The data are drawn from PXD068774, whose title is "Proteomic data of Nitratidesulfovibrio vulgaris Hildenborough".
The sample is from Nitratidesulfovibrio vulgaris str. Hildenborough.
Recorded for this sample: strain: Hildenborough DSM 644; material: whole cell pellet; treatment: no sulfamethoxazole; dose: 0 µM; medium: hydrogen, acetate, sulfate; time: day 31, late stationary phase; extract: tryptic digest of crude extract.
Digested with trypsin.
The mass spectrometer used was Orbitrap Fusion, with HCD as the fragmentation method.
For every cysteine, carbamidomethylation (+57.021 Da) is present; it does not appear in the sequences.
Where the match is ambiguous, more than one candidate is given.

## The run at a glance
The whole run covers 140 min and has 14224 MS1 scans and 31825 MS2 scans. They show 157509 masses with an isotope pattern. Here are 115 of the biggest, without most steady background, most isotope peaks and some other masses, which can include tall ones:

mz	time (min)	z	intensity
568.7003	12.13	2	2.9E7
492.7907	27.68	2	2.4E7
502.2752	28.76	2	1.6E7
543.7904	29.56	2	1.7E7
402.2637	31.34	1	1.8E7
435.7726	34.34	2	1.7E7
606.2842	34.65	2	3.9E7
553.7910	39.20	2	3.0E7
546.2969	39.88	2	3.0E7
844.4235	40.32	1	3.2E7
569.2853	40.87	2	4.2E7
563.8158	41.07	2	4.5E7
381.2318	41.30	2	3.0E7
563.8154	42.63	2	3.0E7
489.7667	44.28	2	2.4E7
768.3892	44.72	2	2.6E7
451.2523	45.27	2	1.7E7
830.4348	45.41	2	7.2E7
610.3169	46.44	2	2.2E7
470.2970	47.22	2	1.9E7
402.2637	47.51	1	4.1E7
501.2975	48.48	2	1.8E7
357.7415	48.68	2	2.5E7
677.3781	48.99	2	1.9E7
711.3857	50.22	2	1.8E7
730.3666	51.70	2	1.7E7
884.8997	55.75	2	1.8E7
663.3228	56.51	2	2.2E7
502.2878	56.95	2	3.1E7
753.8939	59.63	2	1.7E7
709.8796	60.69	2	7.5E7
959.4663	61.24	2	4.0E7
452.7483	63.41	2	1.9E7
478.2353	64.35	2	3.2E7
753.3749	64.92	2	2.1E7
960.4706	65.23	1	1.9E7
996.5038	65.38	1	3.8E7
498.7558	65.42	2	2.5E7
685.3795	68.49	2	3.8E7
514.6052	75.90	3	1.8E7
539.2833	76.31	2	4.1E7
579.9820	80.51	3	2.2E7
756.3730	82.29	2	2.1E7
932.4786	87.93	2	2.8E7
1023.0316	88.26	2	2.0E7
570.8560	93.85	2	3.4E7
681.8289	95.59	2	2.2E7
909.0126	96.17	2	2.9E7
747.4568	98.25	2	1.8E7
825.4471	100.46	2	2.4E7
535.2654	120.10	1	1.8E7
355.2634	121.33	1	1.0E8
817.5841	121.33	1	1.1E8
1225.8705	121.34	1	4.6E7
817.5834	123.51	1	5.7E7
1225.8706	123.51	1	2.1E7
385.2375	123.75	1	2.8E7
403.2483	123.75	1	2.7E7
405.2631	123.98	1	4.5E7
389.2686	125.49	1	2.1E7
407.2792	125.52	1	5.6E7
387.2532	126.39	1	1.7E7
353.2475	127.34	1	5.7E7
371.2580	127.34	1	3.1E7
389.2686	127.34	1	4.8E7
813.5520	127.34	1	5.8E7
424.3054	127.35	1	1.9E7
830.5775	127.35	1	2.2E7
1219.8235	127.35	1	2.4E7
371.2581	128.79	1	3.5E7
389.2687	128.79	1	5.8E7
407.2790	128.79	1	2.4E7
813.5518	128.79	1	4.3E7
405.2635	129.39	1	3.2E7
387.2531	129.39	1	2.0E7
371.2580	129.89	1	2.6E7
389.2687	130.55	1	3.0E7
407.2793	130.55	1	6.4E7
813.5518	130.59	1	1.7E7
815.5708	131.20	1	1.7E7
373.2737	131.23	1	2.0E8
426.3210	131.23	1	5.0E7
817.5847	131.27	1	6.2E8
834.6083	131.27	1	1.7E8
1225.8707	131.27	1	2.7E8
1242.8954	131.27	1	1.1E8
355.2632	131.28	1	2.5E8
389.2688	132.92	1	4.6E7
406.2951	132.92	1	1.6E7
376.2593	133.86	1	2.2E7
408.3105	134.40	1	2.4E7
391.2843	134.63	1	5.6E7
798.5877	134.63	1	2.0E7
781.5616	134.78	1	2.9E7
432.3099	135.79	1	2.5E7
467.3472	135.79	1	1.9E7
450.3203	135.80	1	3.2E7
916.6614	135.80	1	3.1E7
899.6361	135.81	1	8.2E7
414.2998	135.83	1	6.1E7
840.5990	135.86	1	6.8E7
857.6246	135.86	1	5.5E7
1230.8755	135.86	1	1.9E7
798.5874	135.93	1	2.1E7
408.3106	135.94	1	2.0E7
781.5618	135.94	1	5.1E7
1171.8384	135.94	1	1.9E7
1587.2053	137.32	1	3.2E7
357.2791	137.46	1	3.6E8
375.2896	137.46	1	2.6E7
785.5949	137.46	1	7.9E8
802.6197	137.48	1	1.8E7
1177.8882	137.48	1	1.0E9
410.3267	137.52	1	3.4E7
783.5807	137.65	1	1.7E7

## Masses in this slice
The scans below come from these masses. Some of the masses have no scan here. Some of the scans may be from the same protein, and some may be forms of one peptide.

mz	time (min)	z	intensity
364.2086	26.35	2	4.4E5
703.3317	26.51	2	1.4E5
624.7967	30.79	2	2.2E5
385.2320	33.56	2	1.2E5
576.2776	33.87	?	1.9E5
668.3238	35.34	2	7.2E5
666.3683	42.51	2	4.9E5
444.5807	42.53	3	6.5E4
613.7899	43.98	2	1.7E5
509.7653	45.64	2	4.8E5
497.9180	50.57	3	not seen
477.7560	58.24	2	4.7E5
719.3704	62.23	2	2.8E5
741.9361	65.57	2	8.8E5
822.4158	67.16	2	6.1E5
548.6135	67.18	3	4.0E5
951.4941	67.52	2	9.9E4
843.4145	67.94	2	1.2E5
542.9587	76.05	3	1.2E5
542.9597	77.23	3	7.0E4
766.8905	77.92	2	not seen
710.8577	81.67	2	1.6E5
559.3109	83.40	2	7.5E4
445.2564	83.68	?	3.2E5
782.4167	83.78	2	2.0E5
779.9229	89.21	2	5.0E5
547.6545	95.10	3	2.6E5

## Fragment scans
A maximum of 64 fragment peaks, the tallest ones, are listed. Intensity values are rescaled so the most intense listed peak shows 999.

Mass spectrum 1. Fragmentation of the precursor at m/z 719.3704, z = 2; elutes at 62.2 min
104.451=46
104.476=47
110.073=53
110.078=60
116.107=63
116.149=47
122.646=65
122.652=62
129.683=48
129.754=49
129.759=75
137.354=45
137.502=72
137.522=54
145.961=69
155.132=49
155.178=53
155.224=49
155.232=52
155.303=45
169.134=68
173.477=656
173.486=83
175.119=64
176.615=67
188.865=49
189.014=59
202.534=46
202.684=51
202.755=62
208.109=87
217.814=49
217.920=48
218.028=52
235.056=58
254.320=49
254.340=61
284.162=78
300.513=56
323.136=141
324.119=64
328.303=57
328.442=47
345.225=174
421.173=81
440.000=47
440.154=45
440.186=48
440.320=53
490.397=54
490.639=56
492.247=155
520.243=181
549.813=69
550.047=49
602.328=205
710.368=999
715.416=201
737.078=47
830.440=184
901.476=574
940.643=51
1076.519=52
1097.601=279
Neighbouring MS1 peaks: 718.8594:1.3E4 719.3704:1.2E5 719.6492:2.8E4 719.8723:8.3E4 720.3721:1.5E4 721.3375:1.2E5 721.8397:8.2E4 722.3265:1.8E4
Candidate sequences:
  QPDPVADIAADGLR - firm
Assignments:
- p-H2O++, 710.368
- y9, 901.476
- y11, 1097.601
- y6, 602.328
- y7, 715.416
- y8, 830.440
- b5-NH3, 520.243
- y3, 345.225
- b3-H2O, 323.136
- b2-H2O, 208.109
- b4-NH3, 421.173
- y1, 175.119
- b3-NH3, 324.119

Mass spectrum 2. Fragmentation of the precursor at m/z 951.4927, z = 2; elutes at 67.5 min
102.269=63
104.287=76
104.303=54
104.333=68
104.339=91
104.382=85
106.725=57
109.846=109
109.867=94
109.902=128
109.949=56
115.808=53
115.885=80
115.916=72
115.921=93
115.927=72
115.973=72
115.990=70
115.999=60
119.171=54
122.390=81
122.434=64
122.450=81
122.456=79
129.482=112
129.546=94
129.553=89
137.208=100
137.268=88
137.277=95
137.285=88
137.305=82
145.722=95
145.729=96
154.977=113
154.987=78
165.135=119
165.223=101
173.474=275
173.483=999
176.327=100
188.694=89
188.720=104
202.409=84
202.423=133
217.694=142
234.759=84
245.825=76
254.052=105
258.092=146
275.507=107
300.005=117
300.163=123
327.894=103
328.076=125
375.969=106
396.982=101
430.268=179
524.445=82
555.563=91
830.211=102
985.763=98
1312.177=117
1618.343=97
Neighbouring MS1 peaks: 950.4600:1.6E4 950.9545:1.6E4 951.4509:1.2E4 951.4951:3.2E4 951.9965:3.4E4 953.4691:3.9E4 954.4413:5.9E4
Candidate sequences: no confident match

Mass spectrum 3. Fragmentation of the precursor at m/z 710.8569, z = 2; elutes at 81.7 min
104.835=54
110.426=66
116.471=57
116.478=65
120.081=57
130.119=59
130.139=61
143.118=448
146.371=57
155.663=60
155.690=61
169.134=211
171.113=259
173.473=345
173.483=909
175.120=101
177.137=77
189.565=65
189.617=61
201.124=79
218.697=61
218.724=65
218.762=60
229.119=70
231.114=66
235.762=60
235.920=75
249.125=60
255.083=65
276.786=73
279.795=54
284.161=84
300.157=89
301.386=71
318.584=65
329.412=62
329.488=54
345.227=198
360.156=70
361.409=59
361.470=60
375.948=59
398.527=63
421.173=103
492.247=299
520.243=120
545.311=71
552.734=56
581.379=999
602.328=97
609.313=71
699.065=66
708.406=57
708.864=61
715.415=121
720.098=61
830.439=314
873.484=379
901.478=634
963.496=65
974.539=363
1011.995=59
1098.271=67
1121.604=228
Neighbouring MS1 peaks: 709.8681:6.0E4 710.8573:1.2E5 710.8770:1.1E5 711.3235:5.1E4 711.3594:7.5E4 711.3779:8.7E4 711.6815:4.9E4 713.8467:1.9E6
Against scan 1, the neutral mass is about 17.03 Da lighter. The peaks in common include that scan's y1, y3, y6, y7, y8 and y9.
Candidate sequences:
  (pyro)-QPDPVADIAADGLR - firm
Assignments:
- y9, 901.478
- y8, 830.439
- a5, 492.247
- y3, 345.227
- y7, 715.415
- b5, 520.243
- b4, 421.173
- y1, 175.120
- y6, 602.328
Probably mixed in: GLEFTYEPPVLR, 2+, precursor 710.88. Ions: b2 171.113, b3 300.157, y5 581.379, y7 873.484, y8 974.539, y9 1121.604

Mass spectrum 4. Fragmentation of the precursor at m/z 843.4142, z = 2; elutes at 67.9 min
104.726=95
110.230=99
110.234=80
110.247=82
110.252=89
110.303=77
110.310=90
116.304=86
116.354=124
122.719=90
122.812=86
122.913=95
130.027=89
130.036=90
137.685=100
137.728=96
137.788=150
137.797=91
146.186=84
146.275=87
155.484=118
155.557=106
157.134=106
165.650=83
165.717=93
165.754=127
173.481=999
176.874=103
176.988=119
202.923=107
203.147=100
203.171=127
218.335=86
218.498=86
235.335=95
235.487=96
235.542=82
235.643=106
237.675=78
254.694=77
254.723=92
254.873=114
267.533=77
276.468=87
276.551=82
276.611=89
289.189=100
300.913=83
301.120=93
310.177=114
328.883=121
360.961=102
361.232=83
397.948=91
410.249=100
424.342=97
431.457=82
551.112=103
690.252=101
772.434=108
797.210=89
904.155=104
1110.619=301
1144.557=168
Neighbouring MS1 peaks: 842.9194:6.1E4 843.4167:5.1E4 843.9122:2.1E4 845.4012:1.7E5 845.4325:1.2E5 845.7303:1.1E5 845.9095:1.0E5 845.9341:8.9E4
Candidate sequences:
  (pyro)-QVVMTGDEAGVQDVVR - tentative
Assignments:
- y11, 1144.557
- b3, 310.177
- y7, 772.434

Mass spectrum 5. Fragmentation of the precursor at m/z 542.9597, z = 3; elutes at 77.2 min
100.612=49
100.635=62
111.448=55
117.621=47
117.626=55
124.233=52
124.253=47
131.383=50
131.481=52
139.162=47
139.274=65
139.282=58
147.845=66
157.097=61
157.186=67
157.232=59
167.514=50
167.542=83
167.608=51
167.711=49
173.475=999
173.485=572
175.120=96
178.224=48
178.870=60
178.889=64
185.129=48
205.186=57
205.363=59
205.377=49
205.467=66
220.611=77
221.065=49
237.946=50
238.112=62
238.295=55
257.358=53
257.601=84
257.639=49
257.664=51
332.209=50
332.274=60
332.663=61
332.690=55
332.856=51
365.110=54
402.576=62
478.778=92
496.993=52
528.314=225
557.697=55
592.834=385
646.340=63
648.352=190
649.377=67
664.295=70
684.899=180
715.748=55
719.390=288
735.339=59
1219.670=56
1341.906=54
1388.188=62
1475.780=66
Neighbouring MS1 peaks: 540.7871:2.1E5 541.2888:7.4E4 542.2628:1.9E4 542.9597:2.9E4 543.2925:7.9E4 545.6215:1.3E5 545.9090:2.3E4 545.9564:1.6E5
Candidate sequences:
  EEALEVLGCVRPVR - good
Assignments:
- y10++, 592.834
- y9++, 528.314
- y12++, 684.899
- y1, 175.120
- y8++, 478.778
- y11++, 649.377

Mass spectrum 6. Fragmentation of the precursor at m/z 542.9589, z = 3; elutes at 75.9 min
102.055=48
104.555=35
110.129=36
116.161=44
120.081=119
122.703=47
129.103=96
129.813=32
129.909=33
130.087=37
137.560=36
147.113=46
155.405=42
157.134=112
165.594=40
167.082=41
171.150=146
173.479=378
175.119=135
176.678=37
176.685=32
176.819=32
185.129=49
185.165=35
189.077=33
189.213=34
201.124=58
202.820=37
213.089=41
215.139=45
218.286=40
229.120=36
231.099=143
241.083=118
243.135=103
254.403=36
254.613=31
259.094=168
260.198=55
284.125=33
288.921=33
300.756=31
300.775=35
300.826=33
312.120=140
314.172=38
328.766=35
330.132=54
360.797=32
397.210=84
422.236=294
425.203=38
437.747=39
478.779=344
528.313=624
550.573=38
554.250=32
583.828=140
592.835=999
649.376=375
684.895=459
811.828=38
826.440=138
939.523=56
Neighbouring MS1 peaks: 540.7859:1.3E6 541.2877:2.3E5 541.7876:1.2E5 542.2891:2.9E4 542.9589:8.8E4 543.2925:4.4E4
The same precursor as scan 5. Recurring here: that scan's y1, y8++, y9++, y10++, y11++ and y12++.
Candidate sequences:
  EEALEVLGCVRPVR - firm
Assignments:
- y10++, 592.835
- y9++, 528.313
- y12++, 684.895
- y11++, 649.376
- y8++, 478.779
- y7++, 422.236
- b2, 259.094
- a2, 231.099
- b3-H2O, 312.120
- y10-H2O++, 583.828
- y7-NH3, 826.440
- y1, 175.119
- b2-H2O, 241.083
- int(AL-CO), 157.134
- int(LE), 243.135
- int(EV-CO), 201.124
- y8-NH3, 939.523
- b3, 330.132
- int(AL), 185.129
- a1, 102.055
- int(LE-CO), 215.139
- int(EAL), 314.172
- b4-H2O, 425.203
- int(EV), 229.120
- b5-H2O, 554.250

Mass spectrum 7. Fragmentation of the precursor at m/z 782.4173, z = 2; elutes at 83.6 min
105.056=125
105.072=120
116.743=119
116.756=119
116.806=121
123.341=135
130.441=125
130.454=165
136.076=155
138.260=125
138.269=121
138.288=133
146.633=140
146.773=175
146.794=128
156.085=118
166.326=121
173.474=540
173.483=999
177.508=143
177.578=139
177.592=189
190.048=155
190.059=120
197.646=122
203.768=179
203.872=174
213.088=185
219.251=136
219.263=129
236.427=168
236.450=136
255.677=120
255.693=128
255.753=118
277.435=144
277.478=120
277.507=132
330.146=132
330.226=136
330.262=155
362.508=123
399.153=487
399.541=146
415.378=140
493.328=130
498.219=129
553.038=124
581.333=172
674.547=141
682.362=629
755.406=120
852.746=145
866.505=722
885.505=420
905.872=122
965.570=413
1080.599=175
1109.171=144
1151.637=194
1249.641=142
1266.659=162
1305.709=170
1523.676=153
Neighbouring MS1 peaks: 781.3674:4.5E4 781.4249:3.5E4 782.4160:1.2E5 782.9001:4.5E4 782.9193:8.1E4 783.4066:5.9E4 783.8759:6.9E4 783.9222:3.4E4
Candidate sequences:
  LSPDADVTALSTVFK - firm
Assignments:
- y8, 866.505
- y13++, 682.362
- int(PDAD), 399.153
- y9, 965.570
- y11, 1151.637
- y10, 1080.599
- y5, 581.333
- y12, 1266.659
- y12-NH3, 1249.641
- int(PDADV), 498.219

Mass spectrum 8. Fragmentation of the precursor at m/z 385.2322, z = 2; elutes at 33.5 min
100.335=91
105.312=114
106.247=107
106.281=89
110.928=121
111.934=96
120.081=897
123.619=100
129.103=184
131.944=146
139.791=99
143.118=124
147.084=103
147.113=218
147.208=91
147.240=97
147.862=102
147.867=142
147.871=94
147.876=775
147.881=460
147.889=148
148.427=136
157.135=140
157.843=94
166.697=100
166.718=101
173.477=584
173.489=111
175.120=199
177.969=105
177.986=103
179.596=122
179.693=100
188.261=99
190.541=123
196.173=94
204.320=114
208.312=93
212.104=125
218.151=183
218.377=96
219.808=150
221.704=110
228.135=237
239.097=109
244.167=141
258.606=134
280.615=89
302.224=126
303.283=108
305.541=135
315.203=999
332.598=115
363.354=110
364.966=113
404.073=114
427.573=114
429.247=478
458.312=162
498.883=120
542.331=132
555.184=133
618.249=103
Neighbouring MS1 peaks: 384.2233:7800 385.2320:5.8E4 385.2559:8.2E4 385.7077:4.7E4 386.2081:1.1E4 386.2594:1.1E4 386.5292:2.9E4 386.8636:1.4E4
Candidate sequences:
  GGLINPAK - firm
Assignments:
- y3, 315.203
- y4, 429.247
- b3, 228.135
- y1, 147.113
- y1-H2O, 129.103
- y2, 218.151
- y5, 542.331

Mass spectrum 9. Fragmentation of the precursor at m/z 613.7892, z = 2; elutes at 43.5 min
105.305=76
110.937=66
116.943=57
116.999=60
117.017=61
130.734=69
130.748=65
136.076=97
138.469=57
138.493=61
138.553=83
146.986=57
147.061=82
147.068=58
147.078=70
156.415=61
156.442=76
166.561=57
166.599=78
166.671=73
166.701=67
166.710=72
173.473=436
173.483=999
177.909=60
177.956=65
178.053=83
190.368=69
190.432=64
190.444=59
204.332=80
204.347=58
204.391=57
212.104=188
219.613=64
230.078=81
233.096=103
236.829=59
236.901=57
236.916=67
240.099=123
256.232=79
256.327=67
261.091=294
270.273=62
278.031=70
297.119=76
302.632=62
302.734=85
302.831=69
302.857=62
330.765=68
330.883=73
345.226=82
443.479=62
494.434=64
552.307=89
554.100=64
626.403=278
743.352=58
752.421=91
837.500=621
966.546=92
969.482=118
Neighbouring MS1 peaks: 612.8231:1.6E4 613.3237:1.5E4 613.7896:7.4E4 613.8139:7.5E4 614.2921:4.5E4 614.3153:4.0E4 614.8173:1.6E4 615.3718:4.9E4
Candidate sequences:
  EQGCSLYELK - good
Assignments:
- b2-H2O, 240.099
- y8, 969.482
- imm. Y, 136.076
- y6, 752.421
- y4, 552.307
- b3-H2O, 297.119

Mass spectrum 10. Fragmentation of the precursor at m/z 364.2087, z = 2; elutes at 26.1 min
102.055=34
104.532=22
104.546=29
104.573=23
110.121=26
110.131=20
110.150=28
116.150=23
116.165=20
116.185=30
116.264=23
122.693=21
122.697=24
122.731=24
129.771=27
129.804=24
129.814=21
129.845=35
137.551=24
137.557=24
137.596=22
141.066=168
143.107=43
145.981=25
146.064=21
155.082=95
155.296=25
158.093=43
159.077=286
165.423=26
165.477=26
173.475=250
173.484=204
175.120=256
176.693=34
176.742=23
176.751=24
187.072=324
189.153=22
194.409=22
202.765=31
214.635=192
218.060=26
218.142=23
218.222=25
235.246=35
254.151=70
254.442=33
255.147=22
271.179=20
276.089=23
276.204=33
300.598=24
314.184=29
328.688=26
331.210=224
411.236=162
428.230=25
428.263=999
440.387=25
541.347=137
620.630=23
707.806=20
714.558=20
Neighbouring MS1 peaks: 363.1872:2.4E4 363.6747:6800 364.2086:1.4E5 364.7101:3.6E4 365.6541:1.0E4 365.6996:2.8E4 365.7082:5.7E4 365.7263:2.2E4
Candidate sequences:
  GELPGVR - fair
Assignments:
- y4, 428.263
- b2, 187.072
- a2, 159.077
- y1, 175.120
- y3, 331.210
- y4++, 214.635
- y4-NH3, 411.236
- y5, 541.347
- int(PG), 155.082
- int(PGV), 254.151
- y1-NH3, 158.093
- imm. E, 102.055
- y3-NH3, 314.184
- y5++, 271.179

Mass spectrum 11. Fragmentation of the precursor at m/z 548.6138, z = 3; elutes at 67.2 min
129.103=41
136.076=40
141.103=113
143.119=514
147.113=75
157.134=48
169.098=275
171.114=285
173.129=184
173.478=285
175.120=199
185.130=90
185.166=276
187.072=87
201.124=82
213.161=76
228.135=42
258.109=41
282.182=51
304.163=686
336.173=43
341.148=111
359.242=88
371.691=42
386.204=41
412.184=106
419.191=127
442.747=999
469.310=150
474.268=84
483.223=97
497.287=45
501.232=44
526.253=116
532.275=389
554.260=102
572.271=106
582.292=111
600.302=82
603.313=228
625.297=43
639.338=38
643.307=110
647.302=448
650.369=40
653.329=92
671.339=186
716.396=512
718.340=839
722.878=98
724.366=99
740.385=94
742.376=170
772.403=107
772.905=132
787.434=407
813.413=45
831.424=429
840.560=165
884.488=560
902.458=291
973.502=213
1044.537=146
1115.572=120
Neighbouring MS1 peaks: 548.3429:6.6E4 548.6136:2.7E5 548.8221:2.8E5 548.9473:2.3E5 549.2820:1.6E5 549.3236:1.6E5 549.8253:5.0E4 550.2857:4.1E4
Candidate sequences:
  AVADATAAAALADIDER - firm
Assignments:
- y6, 718.340
- y2, 304.163
- a2, 143.119
- y5, 647.302
- y7, 831.424
- y4, 532.275
- y8, 902.458
- b2, 171.114
- y9, 973.502
- y1, 175.120
- b8, 671.339
- b9, 742.376
- y10, 1044.537
- y3, 419.191
- y11, 1115.572
- b7-H2O, 582.292
- b9-H2O, 724.366
- b8-H2O, 653.329
- int(AL), 185.130
- int(AD), 187.072
- b7, 600.302
- int(AL-CO), 157.134
- b10, 813.413
- int(ADA), 258.109
Probably mixed in: LVPALEDALR, 2+, precursor 548.82. Ions: b2 213.161, y3 359.242, y4 474.268, y5 603.313, y6 716.396, y7 787.434, y8 884.488

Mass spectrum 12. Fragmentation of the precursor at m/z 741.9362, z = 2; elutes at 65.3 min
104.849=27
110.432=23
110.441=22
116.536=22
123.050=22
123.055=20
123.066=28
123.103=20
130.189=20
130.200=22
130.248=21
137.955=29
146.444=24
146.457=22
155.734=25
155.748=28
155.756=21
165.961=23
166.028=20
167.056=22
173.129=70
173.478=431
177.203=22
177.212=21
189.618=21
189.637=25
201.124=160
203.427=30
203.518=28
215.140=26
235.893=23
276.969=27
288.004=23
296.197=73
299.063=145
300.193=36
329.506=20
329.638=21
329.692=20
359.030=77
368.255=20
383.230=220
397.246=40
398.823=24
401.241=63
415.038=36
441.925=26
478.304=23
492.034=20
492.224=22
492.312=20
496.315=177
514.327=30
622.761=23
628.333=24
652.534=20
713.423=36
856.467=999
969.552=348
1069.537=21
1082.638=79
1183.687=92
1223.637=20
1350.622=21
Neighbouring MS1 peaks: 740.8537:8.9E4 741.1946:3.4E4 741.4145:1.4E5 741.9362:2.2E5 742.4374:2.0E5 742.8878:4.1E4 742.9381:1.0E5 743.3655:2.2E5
Candidate sequences:
  SLVTIIPAQNVTAR - good
Assignments:
- y8, 856.467
- y9, 969.552
- b4-H2O, 383.230
- b5-H2O, 496.315
- b2, 201.124
- y11, 1183.687
- y10, 1082.638
- a2, 173.129
- b4, 401.241
- b3, 300.193
- b5, 514.327
- int(TI), 215.140

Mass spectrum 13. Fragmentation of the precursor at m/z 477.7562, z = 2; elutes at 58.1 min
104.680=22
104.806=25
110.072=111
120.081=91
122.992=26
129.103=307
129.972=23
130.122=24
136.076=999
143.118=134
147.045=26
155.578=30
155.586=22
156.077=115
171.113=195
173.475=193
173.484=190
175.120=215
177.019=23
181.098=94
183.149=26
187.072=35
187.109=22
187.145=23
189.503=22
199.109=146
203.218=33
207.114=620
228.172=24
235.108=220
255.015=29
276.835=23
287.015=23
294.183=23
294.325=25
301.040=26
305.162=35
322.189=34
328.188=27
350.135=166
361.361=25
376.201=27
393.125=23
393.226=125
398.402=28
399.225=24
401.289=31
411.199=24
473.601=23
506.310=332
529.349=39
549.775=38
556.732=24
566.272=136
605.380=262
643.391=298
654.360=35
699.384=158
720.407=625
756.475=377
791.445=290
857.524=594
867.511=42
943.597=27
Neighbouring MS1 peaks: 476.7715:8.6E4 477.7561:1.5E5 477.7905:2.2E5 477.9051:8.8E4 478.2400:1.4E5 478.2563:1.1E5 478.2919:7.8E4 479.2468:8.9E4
Candidate sequences:
  YADVLAFR - firm
Assignments:
- imm. Y, 136.076
- y6, 720.407
- a2, 207.114
- y4, 506.310
- y7, 791.445
- y5, 605.380
- b2, 235.108
- y1, 175.120
- b3, 350.135
- y3, 393.226
- imm. F, 120.081
- int(AD), 187.072
- y2-NH3, 305.162
- y2, 322.189
- y3-NH3, 376.201
- int(DVL), 328.188
- int(ADVL), 399.225
Probably mixed in: PTINQLIR, 2+, precursor 477.79. Ions: b2 199.109, y3 401.289, y4 529.349, y5 643.391, y6 756.475, y7 857.524

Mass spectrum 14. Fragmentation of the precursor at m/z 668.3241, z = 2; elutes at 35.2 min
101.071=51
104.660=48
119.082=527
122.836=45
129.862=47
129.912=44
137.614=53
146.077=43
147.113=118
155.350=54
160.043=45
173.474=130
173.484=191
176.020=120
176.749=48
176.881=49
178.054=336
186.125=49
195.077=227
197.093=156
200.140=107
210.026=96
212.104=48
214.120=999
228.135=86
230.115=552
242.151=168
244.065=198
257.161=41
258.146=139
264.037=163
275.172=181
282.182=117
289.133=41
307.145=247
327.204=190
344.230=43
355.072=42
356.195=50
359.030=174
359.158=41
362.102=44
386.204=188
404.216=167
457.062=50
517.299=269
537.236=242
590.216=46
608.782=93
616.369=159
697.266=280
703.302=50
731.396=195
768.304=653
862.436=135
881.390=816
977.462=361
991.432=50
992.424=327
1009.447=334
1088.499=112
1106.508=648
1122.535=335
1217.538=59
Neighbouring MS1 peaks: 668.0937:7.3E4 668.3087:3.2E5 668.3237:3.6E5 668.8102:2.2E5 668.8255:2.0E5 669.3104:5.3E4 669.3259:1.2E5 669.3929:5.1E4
Candidate sequences:
  VNIQLACTECK - firm
Assignments:
- b2, 214.120
- y7, 881.390
- y6, 768.304
- y9, 1122.535
- y8, 1009.447
- y8-NH3, 992.424
- y5, 697.266
- y2, 307.145
- y4, 537.236
- b3, 327.204
- int(IQ), 242.151
- b2-NH3, 197.093
- y1, 147.113
- int(NI-CO), 200.140
- int(NI), 228.135
- imm. Q, 101.071
- int(NIQ), 356.195
- y8-H2O, 991.432
- a2, 186.125
- y2-H2O, 289.133
Probably mixed in: TQEDMDVLEQK, 2+, precursor 668.31. Ions: b2 230.115, y2 275.172, b3 359.158, y3 404.216, y4 517.299, y5 616.369, y6 731.396, y7 862.436, y8 977.462, y9 1106.508

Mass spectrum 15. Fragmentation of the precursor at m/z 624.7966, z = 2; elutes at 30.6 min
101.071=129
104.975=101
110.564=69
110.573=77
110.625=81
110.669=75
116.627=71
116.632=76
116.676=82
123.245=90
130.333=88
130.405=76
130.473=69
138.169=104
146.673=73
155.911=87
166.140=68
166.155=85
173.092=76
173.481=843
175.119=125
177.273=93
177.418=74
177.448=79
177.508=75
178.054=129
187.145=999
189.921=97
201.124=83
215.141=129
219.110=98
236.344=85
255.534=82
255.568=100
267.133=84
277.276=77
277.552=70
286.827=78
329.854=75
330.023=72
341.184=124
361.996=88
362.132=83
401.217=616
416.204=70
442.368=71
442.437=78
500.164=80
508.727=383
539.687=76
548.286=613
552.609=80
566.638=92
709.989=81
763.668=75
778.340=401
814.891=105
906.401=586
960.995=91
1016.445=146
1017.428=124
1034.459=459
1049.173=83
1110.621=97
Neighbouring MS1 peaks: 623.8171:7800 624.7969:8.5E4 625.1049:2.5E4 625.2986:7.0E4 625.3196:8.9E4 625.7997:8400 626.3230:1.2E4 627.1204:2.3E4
Candidate sequences:
  TLQQDDFPER - firm
Assignments:
- a2, 187.145
- y3, 401.217
- y4, 548.286
- y7, 906.401
- y8, 1034.459
- y6, 778.340
- y8-H2O++, 508.727
- y8-H2O, 1016.445
- b2, 215.141
- imm. Q, 101.071
- y1, 175.119
- y8-NH3, 1017.428

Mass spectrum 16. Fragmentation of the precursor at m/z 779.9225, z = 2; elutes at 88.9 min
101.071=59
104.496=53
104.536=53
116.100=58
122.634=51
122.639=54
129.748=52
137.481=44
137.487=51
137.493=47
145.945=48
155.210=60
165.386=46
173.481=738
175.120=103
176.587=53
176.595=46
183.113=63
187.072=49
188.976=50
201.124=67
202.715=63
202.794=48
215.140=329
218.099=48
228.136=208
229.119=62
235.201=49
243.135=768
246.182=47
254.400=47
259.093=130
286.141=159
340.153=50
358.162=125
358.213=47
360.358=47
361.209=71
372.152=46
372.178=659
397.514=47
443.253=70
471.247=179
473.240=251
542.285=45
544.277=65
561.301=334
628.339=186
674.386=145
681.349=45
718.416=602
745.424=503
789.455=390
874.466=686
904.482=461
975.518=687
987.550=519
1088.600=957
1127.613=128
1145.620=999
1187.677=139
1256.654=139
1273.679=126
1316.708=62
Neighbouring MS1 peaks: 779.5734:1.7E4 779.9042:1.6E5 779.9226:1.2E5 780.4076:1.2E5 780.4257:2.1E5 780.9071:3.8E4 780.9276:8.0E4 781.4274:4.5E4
Candidate sequences:
  LEEVLADAPFLDVK - firm
Assignments:
- y10, 1088.600
- b2, 243.135
- y9, 975.518
- b3, 372.178
- y6, 718.416
- y8, 904.482
- y7, 789.455
- a2, 215.140
- int(PFLD), 473.240
- b4, 471.247
- y11, 1187.677
- int(EE), 259.093
- int(EEV), 358.162
- y3, 361.209
- a4, 443.253
- int(EV-CO), 201.124
- int(EV), 229.119
- y12, 1316.708
- int(EEV-H2O), 340.153
- int(PFL), 358.213
- y2, 246.182
Probably mixed in: ADVQGTLEAISEAVR, 2+, precursor 779.91. Ions: y1 175.120, b2 187.072, b3 286.141, y5 561.301, y6 674.386, y7 745.424, y8 874.466, y9 987.550, y11 1145.620, y12 1273.679

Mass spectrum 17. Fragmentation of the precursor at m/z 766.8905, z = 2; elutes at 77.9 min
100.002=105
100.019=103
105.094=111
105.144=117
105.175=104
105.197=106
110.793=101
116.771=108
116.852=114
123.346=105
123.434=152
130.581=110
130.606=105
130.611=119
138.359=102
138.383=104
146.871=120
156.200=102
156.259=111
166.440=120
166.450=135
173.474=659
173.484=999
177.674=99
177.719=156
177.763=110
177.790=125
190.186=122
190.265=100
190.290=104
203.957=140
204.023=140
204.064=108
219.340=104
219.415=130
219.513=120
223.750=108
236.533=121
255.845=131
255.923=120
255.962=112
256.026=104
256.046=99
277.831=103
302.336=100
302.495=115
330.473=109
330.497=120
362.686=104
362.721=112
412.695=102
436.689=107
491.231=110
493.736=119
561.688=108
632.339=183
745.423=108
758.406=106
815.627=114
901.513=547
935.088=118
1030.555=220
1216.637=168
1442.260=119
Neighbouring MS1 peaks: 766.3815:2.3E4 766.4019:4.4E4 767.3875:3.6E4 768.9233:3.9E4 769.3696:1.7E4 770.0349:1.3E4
Candidate sequences:
  SAGTWEGVLAVSEAR - good
Assignments:
- y9, 901.513
- y10, 1030.555
- y6, 632.339
- y11, 1216.637
- y7, 745.423

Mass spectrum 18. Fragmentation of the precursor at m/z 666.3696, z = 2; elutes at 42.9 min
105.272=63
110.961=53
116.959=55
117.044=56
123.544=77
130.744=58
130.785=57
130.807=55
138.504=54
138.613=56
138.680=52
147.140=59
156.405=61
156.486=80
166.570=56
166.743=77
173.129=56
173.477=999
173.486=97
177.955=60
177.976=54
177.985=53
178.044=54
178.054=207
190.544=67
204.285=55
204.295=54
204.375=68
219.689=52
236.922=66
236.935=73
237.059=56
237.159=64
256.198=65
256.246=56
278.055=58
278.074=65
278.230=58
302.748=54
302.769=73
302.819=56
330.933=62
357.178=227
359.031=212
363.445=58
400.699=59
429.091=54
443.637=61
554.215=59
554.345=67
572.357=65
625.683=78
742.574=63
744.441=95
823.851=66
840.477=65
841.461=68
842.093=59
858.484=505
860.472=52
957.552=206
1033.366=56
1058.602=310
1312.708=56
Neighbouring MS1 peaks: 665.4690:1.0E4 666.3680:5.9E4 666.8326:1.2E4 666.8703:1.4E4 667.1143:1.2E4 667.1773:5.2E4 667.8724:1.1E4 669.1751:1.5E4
Candidate sequences:
  SSVTVNTAAALAAR - good
Assignments:
- y9, 858.484
- y11, 1058.602
- b4-H2O, 357.178
- y10, 957.552
- y8, 744.441
- y9-NH3, 841.461
- y6, 572.357
- y9-H2O, 840.477

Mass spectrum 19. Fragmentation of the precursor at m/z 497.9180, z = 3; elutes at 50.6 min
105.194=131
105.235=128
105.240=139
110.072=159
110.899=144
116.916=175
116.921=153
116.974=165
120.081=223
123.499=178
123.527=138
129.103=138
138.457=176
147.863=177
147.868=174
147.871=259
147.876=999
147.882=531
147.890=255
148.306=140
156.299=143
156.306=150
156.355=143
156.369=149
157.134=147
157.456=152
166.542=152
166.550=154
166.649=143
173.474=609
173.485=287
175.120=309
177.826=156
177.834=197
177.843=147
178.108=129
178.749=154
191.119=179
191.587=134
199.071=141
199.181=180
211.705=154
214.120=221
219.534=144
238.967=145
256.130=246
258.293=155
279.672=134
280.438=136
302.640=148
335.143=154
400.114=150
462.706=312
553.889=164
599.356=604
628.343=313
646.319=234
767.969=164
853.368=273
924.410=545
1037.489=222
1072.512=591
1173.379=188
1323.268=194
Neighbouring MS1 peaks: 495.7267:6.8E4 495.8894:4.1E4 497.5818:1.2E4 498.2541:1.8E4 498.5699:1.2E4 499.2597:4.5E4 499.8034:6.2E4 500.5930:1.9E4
Relative to scan 14, the neutral mass is about 156.10 Da heavier. Shared peaks include scan 14's b2. Moved by the same mass: that scan's y5 to 853.368 (y6 here), y6 to 924.410 (y7 here), y7 to 1037.489 (y8 here).
Candidate sequences:
  VNIQLACTECKR - fair
Assignments:
- y7, 924.410
- y7++, 462.706
- y1, 175.120
- y6, 853.368
- y8, 1037.489
- b2, 214.120

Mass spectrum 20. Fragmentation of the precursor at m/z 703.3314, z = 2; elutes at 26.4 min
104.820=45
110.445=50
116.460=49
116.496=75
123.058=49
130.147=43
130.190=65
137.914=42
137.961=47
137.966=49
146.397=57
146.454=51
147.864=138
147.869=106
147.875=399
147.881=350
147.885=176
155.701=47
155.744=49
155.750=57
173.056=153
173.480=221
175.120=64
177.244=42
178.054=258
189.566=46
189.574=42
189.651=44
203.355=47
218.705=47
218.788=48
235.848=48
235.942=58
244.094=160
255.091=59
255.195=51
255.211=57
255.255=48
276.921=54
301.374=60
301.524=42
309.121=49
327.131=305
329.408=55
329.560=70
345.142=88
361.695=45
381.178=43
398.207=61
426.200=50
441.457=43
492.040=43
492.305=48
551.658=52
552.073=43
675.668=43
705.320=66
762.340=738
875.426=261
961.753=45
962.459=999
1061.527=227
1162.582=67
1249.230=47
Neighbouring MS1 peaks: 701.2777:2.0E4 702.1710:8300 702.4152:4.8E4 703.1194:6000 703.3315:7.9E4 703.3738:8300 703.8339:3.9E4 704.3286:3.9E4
Candidate sequences:
  DGATVSIGTGEQDR - firm
Assignments:
- y9, 962.459
- y7, 762.340
- b4-H2O, 327.131
- y8, 875.426
- y10, 1061.527
- b3, 244.094
- b2, 173.056
- b4, 345.142
- y11, 1162.582
- y6, 705.320
- y1, 175.120
- b5-H2O, 426.200

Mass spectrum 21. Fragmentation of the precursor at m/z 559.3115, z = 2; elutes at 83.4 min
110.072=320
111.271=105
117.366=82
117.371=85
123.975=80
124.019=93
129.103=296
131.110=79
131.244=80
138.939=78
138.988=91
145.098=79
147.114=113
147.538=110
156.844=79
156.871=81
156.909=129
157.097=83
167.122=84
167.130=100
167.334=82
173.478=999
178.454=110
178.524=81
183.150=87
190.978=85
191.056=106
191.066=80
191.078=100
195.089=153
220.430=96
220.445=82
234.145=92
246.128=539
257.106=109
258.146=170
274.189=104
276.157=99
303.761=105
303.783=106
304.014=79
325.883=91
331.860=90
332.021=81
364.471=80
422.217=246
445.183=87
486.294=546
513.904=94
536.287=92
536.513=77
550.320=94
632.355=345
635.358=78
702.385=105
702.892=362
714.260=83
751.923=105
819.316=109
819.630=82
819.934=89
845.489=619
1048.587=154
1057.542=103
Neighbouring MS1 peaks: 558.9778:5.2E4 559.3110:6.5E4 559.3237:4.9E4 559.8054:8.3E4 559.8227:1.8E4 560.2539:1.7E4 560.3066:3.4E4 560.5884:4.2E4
Candidate sequences: no reliable match

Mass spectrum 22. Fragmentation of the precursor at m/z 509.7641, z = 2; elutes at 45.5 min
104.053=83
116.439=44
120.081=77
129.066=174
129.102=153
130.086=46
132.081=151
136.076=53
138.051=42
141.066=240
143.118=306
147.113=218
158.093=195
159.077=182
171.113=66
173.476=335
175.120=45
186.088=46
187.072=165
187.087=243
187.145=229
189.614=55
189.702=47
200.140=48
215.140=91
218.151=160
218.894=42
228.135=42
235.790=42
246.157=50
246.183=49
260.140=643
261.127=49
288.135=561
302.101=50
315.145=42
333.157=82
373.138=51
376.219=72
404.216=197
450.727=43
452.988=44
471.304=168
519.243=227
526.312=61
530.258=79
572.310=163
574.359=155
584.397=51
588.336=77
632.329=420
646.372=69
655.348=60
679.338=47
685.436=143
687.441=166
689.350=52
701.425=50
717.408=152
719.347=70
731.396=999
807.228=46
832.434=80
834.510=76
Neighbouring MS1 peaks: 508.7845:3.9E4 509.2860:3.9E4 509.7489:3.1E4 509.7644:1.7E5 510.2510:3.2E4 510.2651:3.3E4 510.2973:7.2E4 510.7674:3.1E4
Candidate sequences:
  TWVIDGEAK - firm
Assignments:
- y7, 731.396
- a2, 260.140
- b2, 288.135
- y6, 632.329
- y5, 519.243
- y1, 147.113
- y4, 404.216
- y2, 218.151
- y1-H2O, 129.102
- int(DGEA), 373.138
- int(DGE), 302.101
- y2-H2O, 200.140
- y1-NH3, 130.086
- y8-NH3++, 450.727
Probably mixed in: NAFIVVTQK, 2+, precursor 510.30. Ions: b2 186.088, b3 333.157, y3 376.219, y5 574.359, y6 687.441, y7 834.510

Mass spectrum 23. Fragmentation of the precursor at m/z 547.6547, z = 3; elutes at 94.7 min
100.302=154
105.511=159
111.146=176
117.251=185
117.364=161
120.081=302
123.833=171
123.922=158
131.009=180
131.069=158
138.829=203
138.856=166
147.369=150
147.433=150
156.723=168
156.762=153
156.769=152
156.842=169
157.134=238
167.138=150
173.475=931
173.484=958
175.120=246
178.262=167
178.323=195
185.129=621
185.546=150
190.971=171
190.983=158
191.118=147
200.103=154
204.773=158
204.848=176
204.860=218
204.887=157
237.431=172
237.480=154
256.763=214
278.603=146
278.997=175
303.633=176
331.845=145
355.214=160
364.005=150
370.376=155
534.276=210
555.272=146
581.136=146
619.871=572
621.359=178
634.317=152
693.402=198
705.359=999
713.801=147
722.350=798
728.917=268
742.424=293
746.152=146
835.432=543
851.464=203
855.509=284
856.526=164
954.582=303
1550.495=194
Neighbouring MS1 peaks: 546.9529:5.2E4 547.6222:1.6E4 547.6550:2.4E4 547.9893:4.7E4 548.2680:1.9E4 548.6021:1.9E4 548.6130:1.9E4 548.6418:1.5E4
Candidate sequences:
  IAAFGGAVVLNRPLDK - good
Assignments:
- b2, 185.129
- y12++, 619.871
- y8, 954.582
- imm. F, 120.081
- y6, 742.424
- y7, 855.509
- y14++, 728.917
- a2, 157.134
- y13++, 693.402

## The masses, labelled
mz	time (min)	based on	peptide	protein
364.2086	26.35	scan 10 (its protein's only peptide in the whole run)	GELPGVR (uncertain)	rpsZ, if the peptide is right (rests on one peptide)
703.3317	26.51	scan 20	DGATVSIGTGEQDR	Phosphoribosylaminoimidazolecarboxamide formyltransferase, putative (Q726E7)
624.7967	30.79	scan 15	TLQQDDFPER	Phosphoribosylaminoimidazolecarboxamide formyltransferase, putative (Q726E7)
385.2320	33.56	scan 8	GGLINPAK	Iron-sulfur cluster carrier protein (Q72AZ3)
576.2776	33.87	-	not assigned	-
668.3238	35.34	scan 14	VNIQLACTECK	rpmG
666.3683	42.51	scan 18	SSVTVNTAAALAAR	Iron-sulfur cluster carrier protein (Q72AZ3)
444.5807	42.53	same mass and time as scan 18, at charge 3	SSVTVNTAAALAAR	Iron-sulfur cluster carrier protein (Q72AZ3)
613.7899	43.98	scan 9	EQGCSLYELK	Phosphoribosylaminoimidazolecarboxamide formyltransferase, putative (Q726E7)
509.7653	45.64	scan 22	TWVIDGEAK	Phosphoribosylaminoimidazolecarboxamide formyltransferase, putative (Q726E7)
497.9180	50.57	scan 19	VNIQLACTECKR (uncertain)	rpmG, if the peptide is right
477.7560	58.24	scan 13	YADVLAFR	Phosphoribosylaminoimidazolecarboxamide formyltransferase, putative (Q726E7)
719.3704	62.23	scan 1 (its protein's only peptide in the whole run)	QPDPVADIAADGLR	Aminoglycoside phosphotransferase domain-containing protein (Q72FC2) (rests on one peptide)
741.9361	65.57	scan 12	SLVTIIPAQNVTAR	TadE-like domain-containing protein (Q72A71)
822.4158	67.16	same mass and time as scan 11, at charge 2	AVADATAAAALADIDER	Phosphoribosylaminoimidazolecarboxamide formyltransferase, putative (Q726E7)
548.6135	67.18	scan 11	AVADATAAAALADIDER	Phosphoribosylaminoimidazolecarboxamide formyltransferase, putative (Q726E7)
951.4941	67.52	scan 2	not assigned	-
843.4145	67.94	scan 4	(pyro)-QVVMTGDEAGVQDVVR (only a guess)	TadE-like domain-containing protein (Q72A71), if the peptide is right
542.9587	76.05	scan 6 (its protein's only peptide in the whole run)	EEALEVLGCVRPVR	Uncharacterized protein (Q726Z1) (rests on one peptide)
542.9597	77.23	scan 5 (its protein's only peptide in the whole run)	EEALEVLGCVRPVR	Uncharacterized protein (Q726Z1) (rests on one peptide)
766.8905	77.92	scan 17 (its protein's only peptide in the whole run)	SAGTWEGVLAVSEAR	AP endonuclease, family 2 (Q72EN9) (rests on one peptide)
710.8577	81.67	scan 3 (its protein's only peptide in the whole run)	(pyro)-QPDPVADIAADGLR	Aminoglycoside phosphotransferase domain-containing protein (Q72FC2) (rests on one peptide)
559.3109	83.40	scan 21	not assigned	-
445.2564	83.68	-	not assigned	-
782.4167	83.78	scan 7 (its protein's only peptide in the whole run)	LSPDADVTALSTVFK	Transcriptional regulator, ArsR family (Q727R7) (rests on one peptide)
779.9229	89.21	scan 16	LEEVLADAPFLDVK	Phosphoribosylaminoimidazolecarboxamide formyltransferase, putative (Q726E7)
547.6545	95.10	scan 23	IAAFGGAVVLNRPLDK	Phosphoribosylaminoimidazolecarboxamide formyltransferase, putative (Q726E7)

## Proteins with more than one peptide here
- Scans 8 and 18: 2 peptides of Iron-sulfur cluster carrier protein (DVU_1847, Q72AZ3). These scans cover residues 52-65 and 97-104 of its 297 residues.
- Scans 9, 11, 13, 15, 16, 20, 22 and 23: 8 peptides of Phosphoribosylaminoimidazolecarboxamide formyltransferase, putative (DVU_3206, Q726E7). These scans cover residues 94-103, 119-127, 234-249, 293-306, 375-388, 403-420 and 423-439 of its 510 residues.